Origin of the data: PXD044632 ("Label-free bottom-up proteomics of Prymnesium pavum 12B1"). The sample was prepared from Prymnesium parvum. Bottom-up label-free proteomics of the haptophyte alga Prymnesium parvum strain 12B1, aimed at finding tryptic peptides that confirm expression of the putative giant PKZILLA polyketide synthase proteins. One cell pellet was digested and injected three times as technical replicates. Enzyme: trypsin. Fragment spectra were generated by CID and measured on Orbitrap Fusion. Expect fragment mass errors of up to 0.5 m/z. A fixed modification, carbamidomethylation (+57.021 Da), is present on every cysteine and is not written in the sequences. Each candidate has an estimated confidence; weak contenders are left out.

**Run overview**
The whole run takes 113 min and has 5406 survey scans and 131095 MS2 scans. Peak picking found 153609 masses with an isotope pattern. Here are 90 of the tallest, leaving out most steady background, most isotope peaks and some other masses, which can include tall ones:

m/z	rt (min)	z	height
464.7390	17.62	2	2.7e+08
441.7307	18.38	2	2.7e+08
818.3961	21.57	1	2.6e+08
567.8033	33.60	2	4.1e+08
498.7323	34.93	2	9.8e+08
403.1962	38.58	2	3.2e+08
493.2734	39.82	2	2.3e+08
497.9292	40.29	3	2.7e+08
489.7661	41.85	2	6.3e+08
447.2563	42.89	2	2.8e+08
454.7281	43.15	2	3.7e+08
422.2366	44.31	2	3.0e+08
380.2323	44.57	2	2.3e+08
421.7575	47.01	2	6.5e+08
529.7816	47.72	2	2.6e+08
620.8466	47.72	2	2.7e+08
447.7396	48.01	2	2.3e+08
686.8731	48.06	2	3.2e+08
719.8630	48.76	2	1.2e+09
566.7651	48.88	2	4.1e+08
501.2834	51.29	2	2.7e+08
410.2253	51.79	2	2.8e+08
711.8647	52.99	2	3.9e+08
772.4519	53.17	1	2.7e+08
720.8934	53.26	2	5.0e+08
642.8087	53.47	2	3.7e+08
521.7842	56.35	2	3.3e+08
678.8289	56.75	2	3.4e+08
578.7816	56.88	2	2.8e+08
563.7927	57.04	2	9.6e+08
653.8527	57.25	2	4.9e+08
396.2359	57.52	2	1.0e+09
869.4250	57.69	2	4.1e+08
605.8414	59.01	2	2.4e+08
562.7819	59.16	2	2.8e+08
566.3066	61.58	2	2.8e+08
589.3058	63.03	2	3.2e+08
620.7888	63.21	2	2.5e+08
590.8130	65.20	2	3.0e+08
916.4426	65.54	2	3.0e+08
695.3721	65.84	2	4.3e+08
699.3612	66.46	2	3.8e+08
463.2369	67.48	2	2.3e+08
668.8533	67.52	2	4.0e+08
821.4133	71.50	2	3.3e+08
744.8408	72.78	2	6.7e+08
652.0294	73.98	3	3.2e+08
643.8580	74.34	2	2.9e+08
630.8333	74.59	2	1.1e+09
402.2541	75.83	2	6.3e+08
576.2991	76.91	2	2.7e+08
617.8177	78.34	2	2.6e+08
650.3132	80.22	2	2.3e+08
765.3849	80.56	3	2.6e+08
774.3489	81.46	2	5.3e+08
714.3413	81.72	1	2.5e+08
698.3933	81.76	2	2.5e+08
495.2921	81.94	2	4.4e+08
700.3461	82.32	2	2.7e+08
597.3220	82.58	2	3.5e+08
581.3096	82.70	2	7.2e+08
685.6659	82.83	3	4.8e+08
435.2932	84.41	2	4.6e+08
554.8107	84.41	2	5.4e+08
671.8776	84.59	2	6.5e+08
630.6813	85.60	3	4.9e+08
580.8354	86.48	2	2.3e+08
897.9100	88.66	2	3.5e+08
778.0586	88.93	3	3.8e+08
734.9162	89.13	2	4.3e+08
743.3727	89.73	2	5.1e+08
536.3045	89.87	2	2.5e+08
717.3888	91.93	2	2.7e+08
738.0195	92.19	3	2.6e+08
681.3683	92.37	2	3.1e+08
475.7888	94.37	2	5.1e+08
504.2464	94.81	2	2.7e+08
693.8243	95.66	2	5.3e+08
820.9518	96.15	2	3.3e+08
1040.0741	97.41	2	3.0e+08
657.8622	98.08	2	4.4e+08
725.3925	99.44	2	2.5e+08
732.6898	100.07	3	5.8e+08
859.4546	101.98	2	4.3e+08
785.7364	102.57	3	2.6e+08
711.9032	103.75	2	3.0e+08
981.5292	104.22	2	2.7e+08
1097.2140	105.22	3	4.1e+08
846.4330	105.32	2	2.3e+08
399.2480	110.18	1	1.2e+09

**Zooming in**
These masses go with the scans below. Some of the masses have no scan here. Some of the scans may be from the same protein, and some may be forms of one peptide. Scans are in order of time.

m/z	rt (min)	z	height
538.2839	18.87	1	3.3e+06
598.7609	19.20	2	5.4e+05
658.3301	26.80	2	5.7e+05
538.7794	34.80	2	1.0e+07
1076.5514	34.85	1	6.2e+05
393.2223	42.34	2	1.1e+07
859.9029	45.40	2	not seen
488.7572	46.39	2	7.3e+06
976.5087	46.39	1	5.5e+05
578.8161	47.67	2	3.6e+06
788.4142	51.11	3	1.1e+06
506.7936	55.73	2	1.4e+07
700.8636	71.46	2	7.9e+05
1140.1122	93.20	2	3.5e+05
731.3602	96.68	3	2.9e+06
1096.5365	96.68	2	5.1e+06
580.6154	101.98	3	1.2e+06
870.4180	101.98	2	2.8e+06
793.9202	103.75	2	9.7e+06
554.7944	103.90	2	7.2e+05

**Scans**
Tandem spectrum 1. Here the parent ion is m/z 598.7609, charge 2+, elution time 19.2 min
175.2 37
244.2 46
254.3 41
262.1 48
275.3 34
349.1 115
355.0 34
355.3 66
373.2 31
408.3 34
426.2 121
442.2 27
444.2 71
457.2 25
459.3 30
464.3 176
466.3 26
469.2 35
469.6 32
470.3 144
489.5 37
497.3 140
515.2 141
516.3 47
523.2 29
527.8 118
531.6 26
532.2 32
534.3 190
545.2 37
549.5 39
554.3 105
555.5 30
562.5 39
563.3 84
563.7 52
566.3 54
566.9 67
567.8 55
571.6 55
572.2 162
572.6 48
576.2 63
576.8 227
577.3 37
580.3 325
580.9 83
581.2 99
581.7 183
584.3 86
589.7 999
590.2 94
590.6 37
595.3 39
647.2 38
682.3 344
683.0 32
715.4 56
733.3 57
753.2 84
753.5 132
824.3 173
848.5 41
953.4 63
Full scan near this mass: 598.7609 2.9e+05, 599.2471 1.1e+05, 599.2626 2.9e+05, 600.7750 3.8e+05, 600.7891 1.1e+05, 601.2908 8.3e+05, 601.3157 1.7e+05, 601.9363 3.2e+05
Assignments: y1 at 175.2, y2 at 262.1, y3 at 349.1, b4-18 at 355.3, b4 at 373.2, b5-18 at 426.2, b5 at 444.2, y4 at 464.3, b6-18 at 497.3, b6 at 515.2, b6 M+1 at 516.3, y10^2+ at 527.8, y11-18^2+ at 554.3, y11^2+ at 563.3, b7-18 at 584.3, precursor-18^2+ at 589.7, y5 at 595.3, y6 at 682.3, b8-18 at 715.4, b8 at 733.3, y7 at 753.5, y8 at 824.3, b9 at 848.5, y9 at 953.4
Top hit: AATEAASMDSSR
Confidence: 0.99
Source protein: Uncharacterized protein (AB1Y20_010744, A0AB34IT07)

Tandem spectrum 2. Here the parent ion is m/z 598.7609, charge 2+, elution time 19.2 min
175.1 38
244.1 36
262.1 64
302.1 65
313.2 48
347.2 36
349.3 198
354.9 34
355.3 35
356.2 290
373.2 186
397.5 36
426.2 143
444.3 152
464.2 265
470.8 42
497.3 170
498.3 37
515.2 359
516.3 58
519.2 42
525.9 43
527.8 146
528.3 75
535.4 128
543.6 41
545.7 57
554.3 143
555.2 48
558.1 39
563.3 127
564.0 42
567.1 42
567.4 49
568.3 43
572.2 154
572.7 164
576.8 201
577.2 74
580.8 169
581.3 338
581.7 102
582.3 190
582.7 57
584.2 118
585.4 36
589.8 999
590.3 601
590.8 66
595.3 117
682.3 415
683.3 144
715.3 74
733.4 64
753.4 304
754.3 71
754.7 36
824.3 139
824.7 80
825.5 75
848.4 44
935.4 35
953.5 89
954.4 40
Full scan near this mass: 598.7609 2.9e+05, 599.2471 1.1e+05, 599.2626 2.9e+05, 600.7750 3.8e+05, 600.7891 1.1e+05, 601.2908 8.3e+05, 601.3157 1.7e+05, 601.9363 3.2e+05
Same precursor as scan 1 and at about the same time. Shared peaks include scan 1's y4, y5, y6, y7, y8, y9, y10^2+ and y11^2+.
Assignments: y1 at 175.1, y2 at 262.1, y3 at 349.3, b4-18 at 355.3, b4-17 at 356.2, b4 at 373.2, b5-18 at 426.2, b5 at 444.3, y4 at 464.2, b6-18 at 497.3, b6-18 M+1 at 498.3, b6 at 515.2, b6 M+1 at 516.3, y10^2+ at 527.8, y11-18^2+ at 554.3, y11^2+ at 563.3, y5-18 at 577.2, b7-18 at 584.2, b7-18 M+1 at 585.4, precursor-18^2+ at 589.8, y5 at 595.3, y6 at 682.3, y6 M+1 at 683.3, b8-18 at 715.3, b8 at 733.4, y7 at 753.4, y7 M+1 at 754.3, y8 at 824.3, b9 at 848.4, y9 at 953.5, y9 M+1 at 954.4
Top hit: AATEAASMDSSR
Confidence: 0.99
Source protein: Uncharacterized protein (AB1Y20_010744, A0AB34IT07)

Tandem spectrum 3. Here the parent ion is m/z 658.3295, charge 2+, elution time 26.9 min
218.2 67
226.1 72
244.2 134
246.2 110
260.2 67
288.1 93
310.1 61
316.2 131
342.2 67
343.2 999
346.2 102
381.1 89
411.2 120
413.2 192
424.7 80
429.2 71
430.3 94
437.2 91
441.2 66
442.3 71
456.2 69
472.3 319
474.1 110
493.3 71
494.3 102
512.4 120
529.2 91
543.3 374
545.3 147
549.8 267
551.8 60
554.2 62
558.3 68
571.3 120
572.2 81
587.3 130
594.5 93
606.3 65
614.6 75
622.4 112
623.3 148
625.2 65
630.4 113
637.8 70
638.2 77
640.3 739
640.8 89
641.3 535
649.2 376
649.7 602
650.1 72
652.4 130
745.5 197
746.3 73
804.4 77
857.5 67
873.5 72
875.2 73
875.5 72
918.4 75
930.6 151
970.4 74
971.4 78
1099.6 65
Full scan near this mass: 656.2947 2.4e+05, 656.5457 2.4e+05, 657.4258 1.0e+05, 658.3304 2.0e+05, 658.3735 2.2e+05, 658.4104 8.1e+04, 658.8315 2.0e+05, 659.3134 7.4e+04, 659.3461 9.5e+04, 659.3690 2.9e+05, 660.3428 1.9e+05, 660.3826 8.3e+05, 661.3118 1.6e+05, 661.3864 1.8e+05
Assignments: y2 at 218.2, y4 at 346.2, y9^2+ at 437.2, y6 at 545.3, y12^2+ at 551.8, b7-17 at 554.2, b7 at 571.3, y13^2+ at 587.3, b8-18 at 640.3, precursor-18^2+ at 649.7, y8 at 745.5, y8 M+1 at 746.3, y9 at 873.5, y10 at 930.6, b11 at 970.4
Top hit: AAAGDGQSLAQGAAK
Confidence: 0.99
Source protein: DUF445 domain-containing protein (AB1Y20_002438, A0AB34JBQ8)

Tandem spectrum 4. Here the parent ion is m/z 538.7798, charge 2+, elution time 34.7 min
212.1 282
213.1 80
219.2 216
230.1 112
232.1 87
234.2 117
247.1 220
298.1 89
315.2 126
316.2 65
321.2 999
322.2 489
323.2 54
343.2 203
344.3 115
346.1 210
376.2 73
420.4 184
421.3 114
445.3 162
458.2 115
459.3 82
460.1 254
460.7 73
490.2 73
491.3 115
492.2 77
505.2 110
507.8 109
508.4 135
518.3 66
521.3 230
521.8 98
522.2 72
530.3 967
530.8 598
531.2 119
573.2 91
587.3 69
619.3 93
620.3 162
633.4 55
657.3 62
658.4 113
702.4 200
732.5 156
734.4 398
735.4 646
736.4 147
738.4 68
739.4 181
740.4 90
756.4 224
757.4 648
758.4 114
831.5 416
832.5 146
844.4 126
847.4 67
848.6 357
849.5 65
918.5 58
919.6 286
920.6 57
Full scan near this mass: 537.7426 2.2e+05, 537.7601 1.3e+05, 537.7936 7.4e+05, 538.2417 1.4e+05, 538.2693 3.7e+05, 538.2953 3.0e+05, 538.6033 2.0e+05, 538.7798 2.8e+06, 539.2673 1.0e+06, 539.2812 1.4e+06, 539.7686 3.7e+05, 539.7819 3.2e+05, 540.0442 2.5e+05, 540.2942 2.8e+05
Assignments: b3-18 at 212.1, b3 at 230.1, y2 at 234.2, a4 at 315.2, y3 at 321.2, b4 at 343.2, y4 at 420.4, b5 at 458.2, y5 at 491.3, y6 at 619.3, b7 at 657.3, y7 at 734.4, b8-18 at 738.4, b8-17 at 739.4, b8-17 M+1 at 740.4, b8 at 756.4, y8 at 847.4, y9 at 918.5
Top hit: GTALDQAVSSK
Confidence: 0.99
Source protein: catechol O-methyltransferase (AB1Y20_015536, A0AB34JX18)

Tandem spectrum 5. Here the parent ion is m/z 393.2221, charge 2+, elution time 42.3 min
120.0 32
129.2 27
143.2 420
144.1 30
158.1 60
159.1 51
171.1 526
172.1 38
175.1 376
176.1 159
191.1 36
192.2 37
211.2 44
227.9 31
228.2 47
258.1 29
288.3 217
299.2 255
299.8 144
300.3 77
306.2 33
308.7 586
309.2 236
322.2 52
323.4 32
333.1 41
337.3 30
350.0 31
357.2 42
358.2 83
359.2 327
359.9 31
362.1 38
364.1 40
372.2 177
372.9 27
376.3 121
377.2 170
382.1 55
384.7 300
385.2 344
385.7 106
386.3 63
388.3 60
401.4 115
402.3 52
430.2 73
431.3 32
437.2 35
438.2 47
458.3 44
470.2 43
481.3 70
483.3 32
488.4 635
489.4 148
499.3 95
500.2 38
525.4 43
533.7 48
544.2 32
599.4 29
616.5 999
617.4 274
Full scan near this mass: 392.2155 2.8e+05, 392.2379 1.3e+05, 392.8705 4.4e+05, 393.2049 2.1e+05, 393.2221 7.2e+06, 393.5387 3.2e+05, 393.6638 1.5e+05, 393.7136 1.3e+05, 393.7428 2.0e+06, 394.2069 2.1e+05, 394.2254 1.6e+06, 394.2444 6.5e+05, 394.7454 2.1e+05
Assignments: none made
Top hit: unassigned

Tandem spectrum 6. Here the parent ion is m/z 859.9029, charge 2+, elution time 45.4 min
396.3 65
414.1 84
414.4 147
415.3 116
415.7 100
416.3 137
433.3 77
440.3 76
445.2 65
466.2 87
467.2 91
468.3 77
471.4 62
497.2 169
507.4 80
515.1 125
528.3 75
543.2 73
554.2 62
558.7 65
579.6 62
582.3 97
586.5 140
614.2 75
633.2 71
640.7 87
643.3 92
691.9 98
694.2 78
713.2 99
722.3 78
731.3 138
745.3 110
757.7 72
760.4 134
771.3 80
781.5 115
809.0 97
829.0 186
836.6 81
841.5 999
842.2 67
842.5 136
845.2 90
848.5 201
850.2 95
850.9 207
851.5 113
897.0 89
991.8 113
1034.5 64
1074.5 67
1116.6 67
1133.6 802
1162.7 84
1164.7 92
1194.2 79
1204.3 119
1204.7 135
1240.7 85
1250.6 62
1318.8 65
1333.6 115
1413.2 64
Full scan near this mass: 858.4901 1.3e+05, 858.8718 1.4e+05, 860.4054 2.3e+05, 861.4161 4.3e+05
Assignments: y4-17 at 433.3, b5-18 at 497.2, b5 at 515.1, y15^2+ at 760.4, y8 at 848.5, precursor-18^2+ at 850.9, y11-17 at 1116.6, y11 at 1133.6, b12-18 at 1164.7, y12 at 1204.7, y13 at 1333.6
Top hit: AQDAEAPSTPLTSESSK
Confidence: 0.90
Source protein: non-specific serine/threonine protein kinase (AB1Y20_019019, A0AB34JU52)

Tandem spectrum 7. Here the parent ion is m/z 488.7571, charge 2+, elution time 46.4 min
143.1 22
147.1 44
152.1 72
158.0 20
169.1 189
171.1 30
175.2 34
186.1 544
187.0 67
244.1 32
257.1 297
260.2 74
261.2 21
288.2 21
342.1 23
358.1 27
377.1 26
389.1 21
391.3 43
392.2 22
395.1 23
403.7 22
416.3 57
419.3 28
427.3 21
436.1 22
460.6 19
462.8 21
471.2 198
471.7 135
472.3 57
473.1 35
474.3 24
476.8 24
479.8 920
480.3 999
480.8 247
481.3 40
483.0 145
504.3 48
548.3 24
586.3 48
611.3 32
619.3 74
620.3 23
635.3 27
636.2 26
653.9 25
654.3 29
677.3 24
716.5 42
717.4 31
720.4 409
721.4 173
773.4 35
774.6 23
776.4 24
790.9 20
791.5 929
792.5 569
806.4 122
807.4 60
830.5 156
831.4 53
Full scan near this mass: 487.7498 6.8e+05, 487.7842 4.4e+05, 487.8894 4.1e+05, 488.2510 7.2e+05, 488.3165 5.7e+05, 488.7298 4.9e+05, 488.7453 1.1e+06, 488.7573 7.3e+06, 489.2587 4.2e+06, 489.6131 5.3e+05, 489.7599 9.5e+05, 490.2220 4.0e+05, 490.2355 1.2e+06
Assignments: y1 at 147.1, a2 at 158.0, b2-17 at 169.1, b2 at 186.1, b3 at 257.1, y2 at 260.2, b4 at 358.1, y3 at 391.3, precursor-18^2+ at 479.8, y4 at 504.3, b6 at 586.3, y5 at 619.3, y5 M+1 at 620.3, y6 at 720.4, y6 M+1 at 721.4, y7-18 at 773.4, y7 at 791.5, y7 M+1 at 792.5, b8 at 830.5, b8 M+1 at 831.4
Top hit: GQATDIMIK
Confidence: 0.99
Source protein: ATP-dependent Clp protease proteolytic subunit (AB1Y20_019818, A0AB34JVQ2)

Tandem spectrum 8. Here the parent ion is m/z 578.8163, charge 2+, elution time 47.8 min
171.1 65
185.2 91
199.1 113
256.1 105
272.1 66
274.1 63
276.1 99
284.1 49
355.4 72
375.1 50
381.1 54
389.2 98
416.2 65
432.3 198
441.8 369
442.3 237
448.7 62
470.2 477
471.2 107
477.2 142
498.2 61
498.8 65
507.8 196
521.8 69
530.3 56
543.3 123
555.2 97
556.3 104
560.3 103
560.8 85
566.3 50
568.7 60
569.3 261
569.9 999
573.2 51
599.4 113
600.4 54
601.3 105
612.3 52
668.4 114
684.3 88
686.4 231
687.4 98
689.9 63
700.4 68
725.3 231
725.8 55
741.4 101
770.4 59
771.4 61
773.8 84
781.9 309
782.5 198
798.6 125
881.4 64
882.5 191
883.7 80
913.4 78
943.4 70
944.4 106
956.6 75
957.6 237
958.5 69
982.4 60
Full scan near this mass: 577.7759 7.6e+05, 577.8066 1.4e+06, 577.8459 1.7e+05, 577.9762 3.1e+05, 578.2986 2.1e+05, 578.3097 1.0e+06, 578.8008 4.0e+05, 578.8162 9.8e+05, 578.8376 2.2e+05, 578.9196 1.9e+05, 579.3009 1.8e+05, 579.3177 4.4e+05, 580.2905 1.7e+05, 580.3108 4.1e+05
Assignments: y2 at 276.1, y3 at 375.1, b5 at 416.2, y4 at 432.3, y10^2+ at 507.8, y11^2+ at 543.3, precursor-18^2+ at 569.9, b7 at 612.3, b8 at 725.3, y7 at 741.4, b9 at 782.5, y8 at 798.6, b10 at 881.4, y9 at 913.4, b11 at 982.4
Top hit: AATDGPVIGVTR
Confidence: 0.99
Source protein: Uncharacterized protein (AB1Y20_015346, A0AB34JZV4)

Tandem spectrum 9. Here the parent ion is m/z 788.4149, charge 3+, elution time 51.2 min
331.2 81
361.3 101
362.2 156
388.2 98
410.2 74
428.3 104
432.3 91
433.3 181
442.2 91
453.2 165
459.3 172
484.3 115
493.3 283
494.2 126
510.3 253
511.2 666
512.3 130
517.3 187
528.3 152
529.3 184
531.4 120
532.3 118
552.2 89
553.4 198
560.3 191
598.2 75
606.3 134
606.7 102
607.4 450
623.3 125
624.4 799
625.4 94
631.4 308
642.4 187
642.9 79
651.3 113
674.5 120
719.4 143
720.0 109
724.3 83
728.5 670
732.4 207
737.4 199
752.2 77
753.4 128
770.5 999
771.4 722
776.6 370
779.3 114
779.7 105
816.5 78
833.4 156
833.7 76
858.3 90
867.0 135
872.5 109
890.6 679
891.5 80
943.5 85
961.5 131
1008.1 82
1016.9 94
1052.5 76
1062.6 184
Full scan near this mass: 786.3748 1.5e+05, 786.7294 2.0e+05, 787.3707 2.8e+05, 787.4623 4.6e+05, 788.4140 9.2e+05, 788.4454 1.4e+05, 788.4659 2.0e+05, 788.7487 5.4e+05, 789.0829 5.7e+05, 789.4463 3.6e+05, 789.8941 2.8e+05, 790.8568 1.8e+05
Assignments: y3 at 331.2, y4 at 388.2, y5 at 459.3, y6 at 560.3, y7 or b6 at 631.4, b14^2+ at 651.3, b7 or b16-18^2+ at 728.5, y8 at 732.4, b16^2+ at 737.4, y9 at 833.4, y20^2+ or b19^2+ at 867.0, y10-18 at 872.5, y10 at 890.6, y10 M+1 at 891.5, y11-18 at 943.5, y11 or y22^2+ at 961.5, b23-18^2+ at 1008.1, b23^2+ at 1016.9, b24^2+ at 1052.5, y12 at 1062.6
Top hit: KVNTTSPTTGAATATAGTTATAGALK
Confidence: 0.99
Source protein: Arf-GAP domain-containing protein (AB1Y20_011193, A0AB34IL59)

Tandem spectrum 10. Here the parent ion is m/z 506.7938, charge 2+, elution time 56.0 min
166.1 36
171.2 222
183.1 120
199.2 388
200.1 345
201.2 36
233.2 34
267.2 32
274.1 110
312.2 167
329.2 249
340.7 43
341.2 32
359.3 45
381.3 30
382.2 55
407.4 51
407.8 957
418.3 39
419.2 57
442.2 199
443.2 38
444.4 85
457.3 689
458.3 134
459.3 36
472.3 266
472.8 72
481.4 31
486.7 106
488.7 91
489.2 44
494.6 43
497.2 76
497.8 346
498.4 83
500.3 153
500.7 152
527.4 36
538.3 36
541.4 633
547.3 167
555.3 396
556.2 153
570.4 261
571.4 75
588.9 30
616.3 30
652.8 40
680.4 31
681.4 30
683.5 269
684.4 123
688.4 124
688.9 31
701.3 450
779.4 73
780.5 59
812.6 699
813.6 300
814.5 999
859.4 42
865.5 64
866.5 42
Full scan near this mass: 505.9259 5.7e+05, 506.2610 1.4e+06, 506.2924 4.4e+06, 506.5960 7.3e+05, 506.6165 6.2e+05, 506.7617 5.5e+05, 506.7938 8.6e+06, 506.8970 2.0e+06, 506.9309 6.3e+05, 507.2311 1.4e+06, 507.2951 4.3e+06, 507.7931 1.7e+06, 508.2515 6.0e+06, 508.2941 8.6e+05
Assignments: a2 at 171.2, b2 at 199.2, b3 at 312.2, y3-18 at 329.2, y7^2+ at 407.8, y4 at 444.4, y8^2+ at 457.3, b4 at 472.3, precursor-18^2+ at 497.8, y5 at 541.4, y6 at 701.3, y7 at 814.5, b8 at 866.5
Top hit: VVLCPPTVK
Confidence: 0.99
Source protein: Uncharacterized protein (AB1Y20_012875, A0AB34ILZ6)

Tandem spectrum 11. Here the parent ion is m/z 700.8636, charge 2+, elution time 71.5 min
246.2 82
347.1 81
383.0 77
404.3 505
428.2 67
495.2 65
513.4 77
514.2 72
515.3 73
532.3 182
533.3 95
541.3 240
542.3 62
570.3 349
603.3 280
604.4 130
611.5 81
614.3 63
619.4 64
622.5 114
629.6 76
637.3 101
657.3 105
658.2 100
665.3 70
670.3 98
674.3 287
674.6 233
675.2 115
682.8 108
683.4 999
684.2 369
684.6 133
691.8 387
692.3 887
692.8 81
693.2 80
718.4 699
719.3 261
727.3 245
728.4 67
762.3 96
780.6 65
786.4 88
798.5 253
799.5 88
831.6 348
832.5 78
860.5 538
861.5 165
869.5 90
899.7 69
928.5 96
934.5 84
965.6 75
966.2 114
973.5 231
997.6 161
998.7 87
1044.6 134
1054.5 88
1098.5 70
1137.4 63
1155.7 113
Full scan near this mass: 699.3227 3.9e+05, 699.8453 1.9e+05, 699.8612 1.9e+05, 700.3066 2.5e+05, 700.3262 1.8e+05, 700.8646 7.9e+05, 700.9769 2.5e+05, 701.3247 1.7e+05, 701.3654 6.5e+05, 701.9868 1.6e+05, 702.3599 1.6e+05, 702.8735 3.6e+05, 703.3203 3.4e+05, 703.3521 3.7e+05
Assignments: y2 at 246.2, y3 at 347.1, y4 at 404.3, b5 at 428.2, a6 at 513.4, y5-17 at 515.3, y5 at 532.3, b6 at 541.3, b6 M+1 at 542.3, y6 at 603.3, y6 M+1 at 604.4, y13^2+ at 665.3, y7 at 674.3, precursor-18^2+ at 692.3, b8 at 798.5, b8 M+1 at 799.5, y8 at 860.5, y8 M+1 at 861.5, b9 at 869.5, y9 at 973.5, b10 at 997.6, b10 M+1 at 998.7, y10 at 1044.6, b11 at 1054.5, b12 or y11-18 at 1155.7
Top hit: AVGEALWAAQGTAR
Confidence: 0.99
Source protein: Hemimethylated DNA-binding domain-containing protein (AB1Y20_008864, A0AB34IVS4)

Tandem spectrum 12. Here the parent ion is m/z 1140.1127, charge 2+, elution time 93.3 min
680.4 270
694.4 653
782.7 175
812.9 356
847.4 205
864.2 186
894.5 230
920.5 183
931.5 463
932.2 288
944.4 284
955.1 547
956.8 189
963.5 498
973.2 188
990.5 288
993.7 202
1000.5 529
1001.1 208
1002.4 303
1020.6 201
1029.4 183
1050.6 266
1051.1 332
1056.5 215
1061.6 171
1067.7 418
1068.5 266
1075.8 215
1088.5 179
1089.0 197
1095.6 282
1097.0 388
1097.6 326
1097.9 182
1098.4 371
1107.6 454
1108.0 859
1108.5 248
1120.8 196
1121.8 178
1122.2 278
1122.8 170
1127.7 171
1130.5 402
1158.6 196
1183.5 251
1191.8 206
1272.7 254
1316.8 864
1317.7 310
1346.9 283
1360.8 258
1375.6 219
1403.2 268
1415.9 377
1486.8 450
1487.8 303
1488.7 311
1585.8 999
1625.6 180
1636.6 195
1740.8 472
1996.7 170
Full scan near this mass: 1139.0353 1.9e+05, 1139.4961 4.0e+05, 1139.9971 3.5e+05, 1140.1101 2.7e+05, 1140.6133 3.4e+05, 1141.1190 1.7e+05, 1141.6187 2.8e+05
Assignments: y6 at 694.4, y8-17 or b9-17 at 847.4, b9 or y8 at 864.2, y20^2+ at 955.1, b10 at 963.5, y21^2+ at 990.5, y12 at 1120.8, y14 at 1316.8, y14 M+1 at 1317.7, y15 at 1415.9, b17 at 1486.8, b17 M+1 at 1487.8, b18 at 1585.8, y18 at 1740.8
Top hit: AVEAPAPEVVPVGGAAAVPSYLSK
Confidence: 0.90
Source protein: Arf-GAP domain-containing protein (AB1Y20_011193, A0AB34IL59)

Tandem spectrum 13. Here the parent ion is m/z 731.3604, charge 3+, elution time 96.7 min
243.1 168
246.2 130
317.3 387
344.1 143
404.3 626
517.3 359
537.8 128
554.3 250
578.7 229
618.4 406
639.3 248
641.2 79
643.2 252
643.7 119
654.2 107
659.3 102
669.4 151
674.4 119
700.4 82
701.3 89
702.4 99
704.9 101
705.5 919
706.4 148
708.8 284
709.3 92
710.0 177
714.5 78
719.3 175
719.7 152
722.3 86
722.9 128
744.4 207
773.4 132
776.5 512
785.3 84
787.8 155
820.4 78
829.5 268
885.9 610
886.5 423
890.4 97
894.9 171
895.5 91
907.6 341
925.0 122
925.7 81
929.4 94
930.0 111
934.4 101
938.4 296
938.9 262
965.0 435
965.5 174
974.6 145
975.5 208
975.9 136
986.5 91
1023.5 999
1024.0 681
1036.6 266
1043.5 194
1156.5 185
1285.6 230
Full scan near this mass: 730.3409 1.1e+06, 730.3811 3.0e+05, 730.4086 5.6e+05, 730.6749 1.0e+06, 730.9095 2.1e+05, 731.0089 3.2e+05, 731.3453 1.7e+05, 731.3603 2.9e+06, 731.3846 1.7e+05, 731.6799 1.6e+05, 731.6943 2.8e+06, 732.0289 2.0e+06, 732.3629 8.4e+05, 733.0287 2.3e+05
Assignments: b2 at 243.1, y2 at 246.2, y3 at 317.3, y4 at 404.3, y5 at 517.3, b5 at 554.3, y6 at 618.4, b6 at 641.2, y7 at 705.5, y7 M+1 at 706.4, b13^2+ at 708.8, b14^2+ at 744.4, y8 at 776.5, b15^2+ at 787.8, a8 or b16-18^2+ at 829.5, b17-18^2+ at 885.9, b17^2+ at 894.9, y9 at 907.6, y18^2+ at 925.0, b18-18^2+ at 929.4, b18^2+ at 938.4, b19-18^2+ at 965.0, y19^2+ at 975.5, b9 at 986.5, b20^2+ at 1023.5, y10 at 1036.6, b10 at 1043.5, b11 at 1156.5, b12 at 1285.6
Top hit: NQTPISSEEGLEMASTISAVK
Confidence: 0.99
Source protein: Uncharacterized protein (AB1Y20_012875, A0AB34ILZ6)

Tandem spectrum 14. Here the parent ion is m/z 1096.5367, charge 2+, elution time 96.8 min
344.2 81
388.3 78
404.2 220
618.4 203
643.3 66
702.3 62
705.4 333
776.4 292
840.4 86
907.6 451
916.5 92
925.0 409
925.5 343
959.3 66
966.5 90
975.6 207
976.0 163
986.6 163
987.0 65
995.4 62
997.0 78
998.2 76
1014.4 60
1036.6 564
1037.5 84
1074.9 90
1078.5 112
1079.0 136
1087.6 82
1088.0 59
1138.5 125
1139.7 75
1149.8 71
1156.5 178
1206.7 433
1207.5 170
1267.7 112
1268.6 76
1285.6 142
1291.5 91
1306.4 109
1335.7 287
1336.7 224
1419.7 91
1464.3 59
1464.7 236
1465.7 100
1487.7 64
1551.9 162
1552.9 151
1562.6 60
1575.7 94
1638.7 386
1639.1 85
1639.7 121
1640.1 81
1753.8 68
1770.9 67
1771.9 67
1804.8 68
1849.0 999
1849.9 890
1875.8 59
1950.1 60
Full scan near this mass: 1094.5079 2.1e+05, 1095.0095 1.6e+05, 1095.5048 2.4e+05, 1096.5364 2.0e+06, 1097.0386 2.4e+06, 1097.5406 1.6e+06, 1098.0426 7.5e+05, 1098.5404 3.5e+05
Same neutral mass as scan 13, at another charge and at about the same time. Recurring here: scan 13's b12, y4, y6, y7, y9, y10, y18^2+ and y19^2+.
Assignments: b3 at 344.2, y4 at 404.2, y6 at 618.4, y7 at 705.4, y8 or y15^2+ at 776.4, b8-17 at 840.4, y9 at 907.6, y18^2+ at 925.0, y19-18^2+ at 966.5, y19^2+ at 975.6, b9 at 986.6, y10 at 1036.6, y10 M+1 at 1037.5, precursor-18^2+ at 1087.6, b11-18 at 1138.5, y11 at 1149.8, b11 at 1156.5, y12 at 1206.7, b12-18 at 1267.7, b12 at 1285.6, y13 at 1335.7, y13 M+1 at 1336.7, y14 at 1464.7, y14 M+1 at 1465.7, b14 at 1487.7, y15 at 1551.9, y15 M+1 at 1552.9, y16 at 1638.7, b17-18 at 1770.9, y18 at 1849.0, y18 M+1 at 1849.9, b18 at 1875.8, y19 at 1950.1
Top hit: NQTPISSEEGLEMASTISAVK
Confidence: 0.99
Source protein: Uncharacterized protein (AB1Y20_012875, A0AB34ILZ6)

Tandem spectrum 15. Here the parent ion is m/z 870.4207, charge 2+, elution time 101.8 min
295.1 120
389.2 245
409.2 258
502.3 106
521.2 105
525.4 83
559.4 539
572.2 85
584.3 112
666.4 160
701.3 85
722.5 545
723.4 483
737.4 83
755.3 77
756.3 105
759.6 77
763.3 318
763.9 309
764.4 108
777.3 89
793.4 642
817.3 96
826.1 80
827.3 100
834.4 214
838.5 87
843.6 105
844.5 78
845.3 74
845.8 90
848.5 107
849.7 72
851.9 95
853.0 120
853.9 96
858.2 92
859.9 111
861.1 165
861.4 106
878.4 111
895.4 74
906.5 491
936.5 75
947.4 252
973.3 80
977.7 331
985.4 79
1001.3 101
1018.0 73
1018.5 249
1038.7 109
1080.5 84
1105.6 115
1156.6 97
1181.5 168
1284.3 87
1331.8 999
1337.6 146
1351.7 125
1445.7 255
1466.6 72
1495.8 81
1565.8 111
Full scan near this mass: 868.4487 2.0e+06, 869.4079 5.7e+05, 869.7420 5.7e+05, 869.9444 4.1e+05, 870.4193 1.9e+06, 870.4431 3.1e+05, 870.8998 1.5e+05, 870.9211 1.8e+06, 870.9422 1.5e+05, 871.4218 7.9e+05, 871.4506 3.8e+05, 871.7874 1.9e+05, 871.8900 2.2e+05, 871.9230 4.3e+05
Assignments: b2 at 295.1, y3 at 389.2, b3 at 409.2, y4 at 502.3, y5 at 559.4, y12^2+ at 666.4, y6 at 722.5, b6 at 763.3, y7 at 793.4, b7-17 at 817.3, b7 at 834.4, precursor-18^2+ at 861.4, y8 at 906.5, b8 at 947.4, y9 at 977.7, b9 at 1018.5, y10 at 1105.6, b10 at 1181.5, y12 at 1331.8, b12 at 1351.7, y13 at 1445.7, b14 at 1565.8
Top hit: YMNPEQALAYGIVDR
Confidence: 0.99
Source protein: ATP-dependent Clp protease proteolytic subunit (AB1Y20_019818, A0AB34JVQ2)

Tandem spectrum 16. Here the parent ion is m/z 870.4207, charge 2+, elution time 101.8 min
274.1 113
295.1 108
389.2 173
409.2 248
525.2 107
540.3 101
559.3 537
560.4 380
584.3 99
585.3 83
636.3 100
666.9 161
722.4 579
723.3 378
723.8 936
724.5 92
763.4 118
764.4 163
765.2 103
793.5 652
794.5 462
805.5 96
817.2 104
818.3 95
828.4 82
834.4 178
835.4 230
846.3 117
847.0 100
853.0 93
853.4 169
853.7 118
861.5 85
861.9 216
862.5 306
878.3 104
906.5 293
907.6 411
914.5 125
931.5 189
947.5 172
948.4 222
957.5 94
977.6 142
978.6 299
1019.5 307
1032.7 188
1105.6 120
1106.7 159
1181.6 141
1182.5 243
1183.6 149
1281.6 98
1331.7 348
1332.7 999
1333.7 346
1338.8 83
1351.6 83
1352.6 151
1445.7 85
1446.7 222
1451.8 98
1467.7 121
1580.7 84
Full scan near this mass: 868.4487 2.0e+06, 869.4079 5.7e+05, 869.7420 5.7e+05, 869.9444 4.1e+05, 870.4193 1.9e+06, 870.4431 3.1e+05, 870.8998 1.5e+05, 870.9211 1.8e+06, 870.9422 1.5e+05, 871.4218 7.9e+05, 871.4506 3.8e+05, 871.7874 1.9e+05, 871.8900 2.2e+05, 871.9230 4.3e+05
The same precursor as scan 15 and at about the same time. The peaks in common include that scan's y5, y6, y7, y8, y9, y10, y12 and y13.
Assignments: b2 at 295.1, y3 at 389.2, b3 at 409.2, y5 at 559.3, y6 at 722.4, y13^2+ at 723.8, b6 at 763.4, y7 at 793.5, b7 at 834.4, precursor-18^2+ at 861.5, y8 at 906.5, b8 at 947.5, y9 at 977.6, y10 at 1105.6, b10 at 1181.6, y12 at 1331.7, b12 at 1351.6, y13 at 1445.7
Top hit: YMNPEQALAYGIVDR
Confidence: 0.99
Source protein: ATP-dependent Clp protease proteolytic subunit (AB1Y20_019818, A0AB34JVQ2)

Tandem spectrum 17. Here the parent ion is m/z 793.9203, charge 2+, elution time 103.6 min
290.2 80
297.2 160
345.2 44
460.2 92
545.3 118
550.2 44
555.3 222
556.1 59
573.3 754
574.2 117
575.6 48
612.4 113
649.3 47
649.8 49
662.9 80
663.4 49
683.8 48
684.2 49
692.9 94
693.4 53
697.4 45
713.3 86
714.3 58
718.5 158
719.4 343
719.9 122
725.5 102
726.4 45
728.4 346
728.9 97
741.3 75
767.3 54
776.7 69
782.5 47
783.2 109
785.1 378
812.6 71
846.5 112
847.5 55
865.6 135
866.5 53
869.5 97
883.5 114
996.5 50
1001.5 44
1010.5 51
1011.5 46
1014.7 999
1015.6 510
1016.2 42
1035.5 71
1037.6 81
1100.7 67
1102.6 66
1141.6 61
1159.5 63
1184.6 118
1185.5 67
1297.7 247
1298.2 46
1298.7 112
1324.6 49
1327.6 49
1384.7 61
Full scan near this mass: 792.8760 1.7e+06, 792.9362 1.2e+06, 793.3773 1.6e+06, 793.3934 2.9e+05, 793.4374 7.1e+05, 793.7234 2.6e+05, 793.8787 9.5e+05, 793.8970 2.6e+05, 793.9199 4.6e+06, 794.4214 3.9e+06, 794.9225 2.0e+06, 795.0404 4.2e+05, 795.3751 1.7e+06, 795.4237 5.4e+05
Assignments: y3 at 290.2, b3 at 345.2, b4 at 460.2, a5 at 545.3, b5-18 or y11-18^2+ at 555.3, b5 at 573.3, b5 M+1 at 574.2, b13^2+ at 692.9, y7 at 718.5, b14-18^2+ at 719.4, b14^2+ at 728.4, b7 at 741.3, precursor-18^2+ at 785.1, y8 at 846.5, y8 M+1 at 847.5, b8 at 869.5, y10 at 1014.7, y10 M+1 at 1015.6, b10 at 1037.6, b11 at 1184.6, b11 M+1 at 1185.5, b12 at 1297.7, b13 at 1384.7
Top hit: SEQDLPAKPAFLSAL
Confidence: 0.99
Source protein: ATP-dependent Clp protease proteolytic subunit (AB1Y20_019818, A0AB34JVQ2)

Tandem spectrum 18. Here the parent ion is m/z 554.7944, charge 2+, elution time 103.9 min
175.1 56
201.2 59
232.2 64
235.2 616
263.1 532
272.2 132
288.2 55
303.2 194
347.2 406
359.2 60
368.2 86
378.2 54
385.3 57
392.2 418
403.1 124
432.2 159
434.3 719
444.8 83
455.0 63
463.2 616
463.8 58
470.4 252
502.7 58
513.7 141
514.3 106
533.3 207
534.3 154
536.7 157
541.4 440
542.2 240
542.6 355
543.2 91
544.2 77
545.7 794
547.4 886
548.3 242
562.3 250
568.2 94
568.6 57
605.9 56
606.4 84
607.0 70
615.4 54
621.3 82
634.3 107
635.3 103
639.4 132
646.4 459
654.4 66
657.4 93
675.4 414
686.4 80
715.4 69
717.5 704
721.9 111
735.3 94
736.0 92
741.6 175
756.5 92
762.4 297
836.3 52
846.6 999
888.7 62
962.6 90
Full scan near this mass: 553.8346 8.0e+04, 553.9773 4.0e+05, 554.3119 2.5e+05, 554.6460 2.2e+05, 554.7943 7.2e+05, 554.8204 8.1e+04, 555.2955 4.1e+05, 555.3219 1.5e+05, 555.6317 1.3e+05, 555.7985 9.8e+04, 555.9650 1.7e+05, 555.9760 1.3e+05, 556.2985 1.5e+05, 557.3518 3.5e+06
Assignments: a2 at 235.2, b2 at 263.1, y3 at 347.2, y7^2+ at 359.2, b3 at 392.2, y4 at 434.3, b4 at 463.2, precursor-18^2+ at 545.7, y5 at 547.4, y5 M+1 at 548.3, b5 at 562.3, y6 at 646.4, b6-18 at 657.4, b6 at 675.4, y7 at 717.5, b7 at 762.4, y8 at 846.6, b9 at 962.6
Top hit: DFEAVISSLK
Confidence: 0.99
Source protein: NadR/Ttd14 AAA domain-containing protein (AB1Y20_004641, A0AB34IZD2)

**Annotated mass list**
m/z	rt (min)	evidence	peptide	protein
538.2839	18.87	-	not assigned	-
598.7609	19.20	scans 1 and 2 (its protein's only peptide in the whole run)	AATEAASMDSSR	Uncharacterized protein (A0AB34IT07) (rests on one peptide)
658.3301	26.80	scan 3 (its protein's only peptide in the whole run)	AAAGDGQSLAQGAAK	DUF445 domain-containing protein (A0AB34JBQ8) (rests on one peptide)
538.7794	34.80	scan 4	GTALDQAVSSK	catechol O-methyltransferase (A0AB34JX18)
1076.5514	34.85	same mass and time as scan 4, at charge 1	GTALDQAVSSK	catechol O-methyltransferase (A0AB34JX18)
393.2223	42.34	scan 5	not assigned	-
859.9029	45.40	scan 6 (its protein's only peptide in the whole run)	AQDAEAPSTPLTSESSK	non-specific serine/threonine protein kinase (A0AB34JU52) (rests on one peptide)
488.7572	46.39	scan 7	GQATDIMIK	ATP-dependent Clp protease proteolytic subunit (A0AB34JVQ2)
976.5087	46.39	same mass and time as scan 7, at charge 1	GQATDIMIK	ATP-dependent Clp protease proteolytic subunit (A0AB34JVQ2)
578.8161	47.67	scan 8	AATDGPVIGVTR	Uncharacterized protein (A0AB34JZV4)
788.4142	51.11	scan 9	KVNTTSPTTGAATATAGTTATAGALK	Arf-GAP domain-containing protein (A0AB34IL59)
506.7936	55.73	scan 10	VVLCPPTVK	Uncharacterized protein (A0AB34ILZ6)
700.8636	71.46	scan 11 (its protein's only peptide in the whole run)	AVGEALWAAQGTAR	Hemimethylated DNA-binding domain-containing protein (A0AB34IVS4) (rests on one peptide)
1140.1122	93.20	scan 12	AVEAPAPEVVPVGGAAAVPSYLSK	Arf-GAP domain-containing protein (A0AB34IL59)
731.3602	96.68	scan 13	NQTPISSEEGLEMASTISAVK	Uncharacterized protein (A0AB34ILZ6)
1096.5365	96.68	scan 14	NQTPISSEEGLEMASTISAVK	Uncharacterized protein (A0AB34ILZ6)
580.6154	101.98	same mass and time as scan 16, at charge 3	YMNPEQALAYGIVDR	ATP-dependent Clp protease proteolytic subunit (A0AB34JVQ2)
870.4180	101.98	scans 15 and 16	YMNPEQALAYGIVDR	ATP-dependent Clp protease proteolytic subunit (A0AB34JVQ2)
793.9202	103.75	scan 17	SEQDLPAKPAFLSAL	ATP-dependent Clp protease proteolytic subunit (A0AB34JVQ2)
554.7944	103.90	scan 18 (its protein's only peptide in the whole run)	DFEAVISSLK	NadR/Ttd14 AAA domain-containing protein (A0AB34IZD2) (rests on one peptide)

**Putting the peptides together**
- Scans 7, 15, 16 and 17: 3 peptides of ATP-dependent Clp protease proteolytic subunit (AB1Y20_019818, A0AB34JVQ2). These scans cover residues 181-189, 224-238 and 242-256 of its 256 residues.
- Scans 9 and 12: 2 peptides of Arf-GAP domain-containing protein (AB1Y20_011193, A0AB34IL59). These scans cover residues 198-223 and 599-622 of its 720 residues.
- Scans 10, 13 and 14: 2 peptides of Uncharacterized protein (AB1Y20_012875, A0AB34ILZ6). These scans cover residues 136-156 and 178-186 of its 196 residues.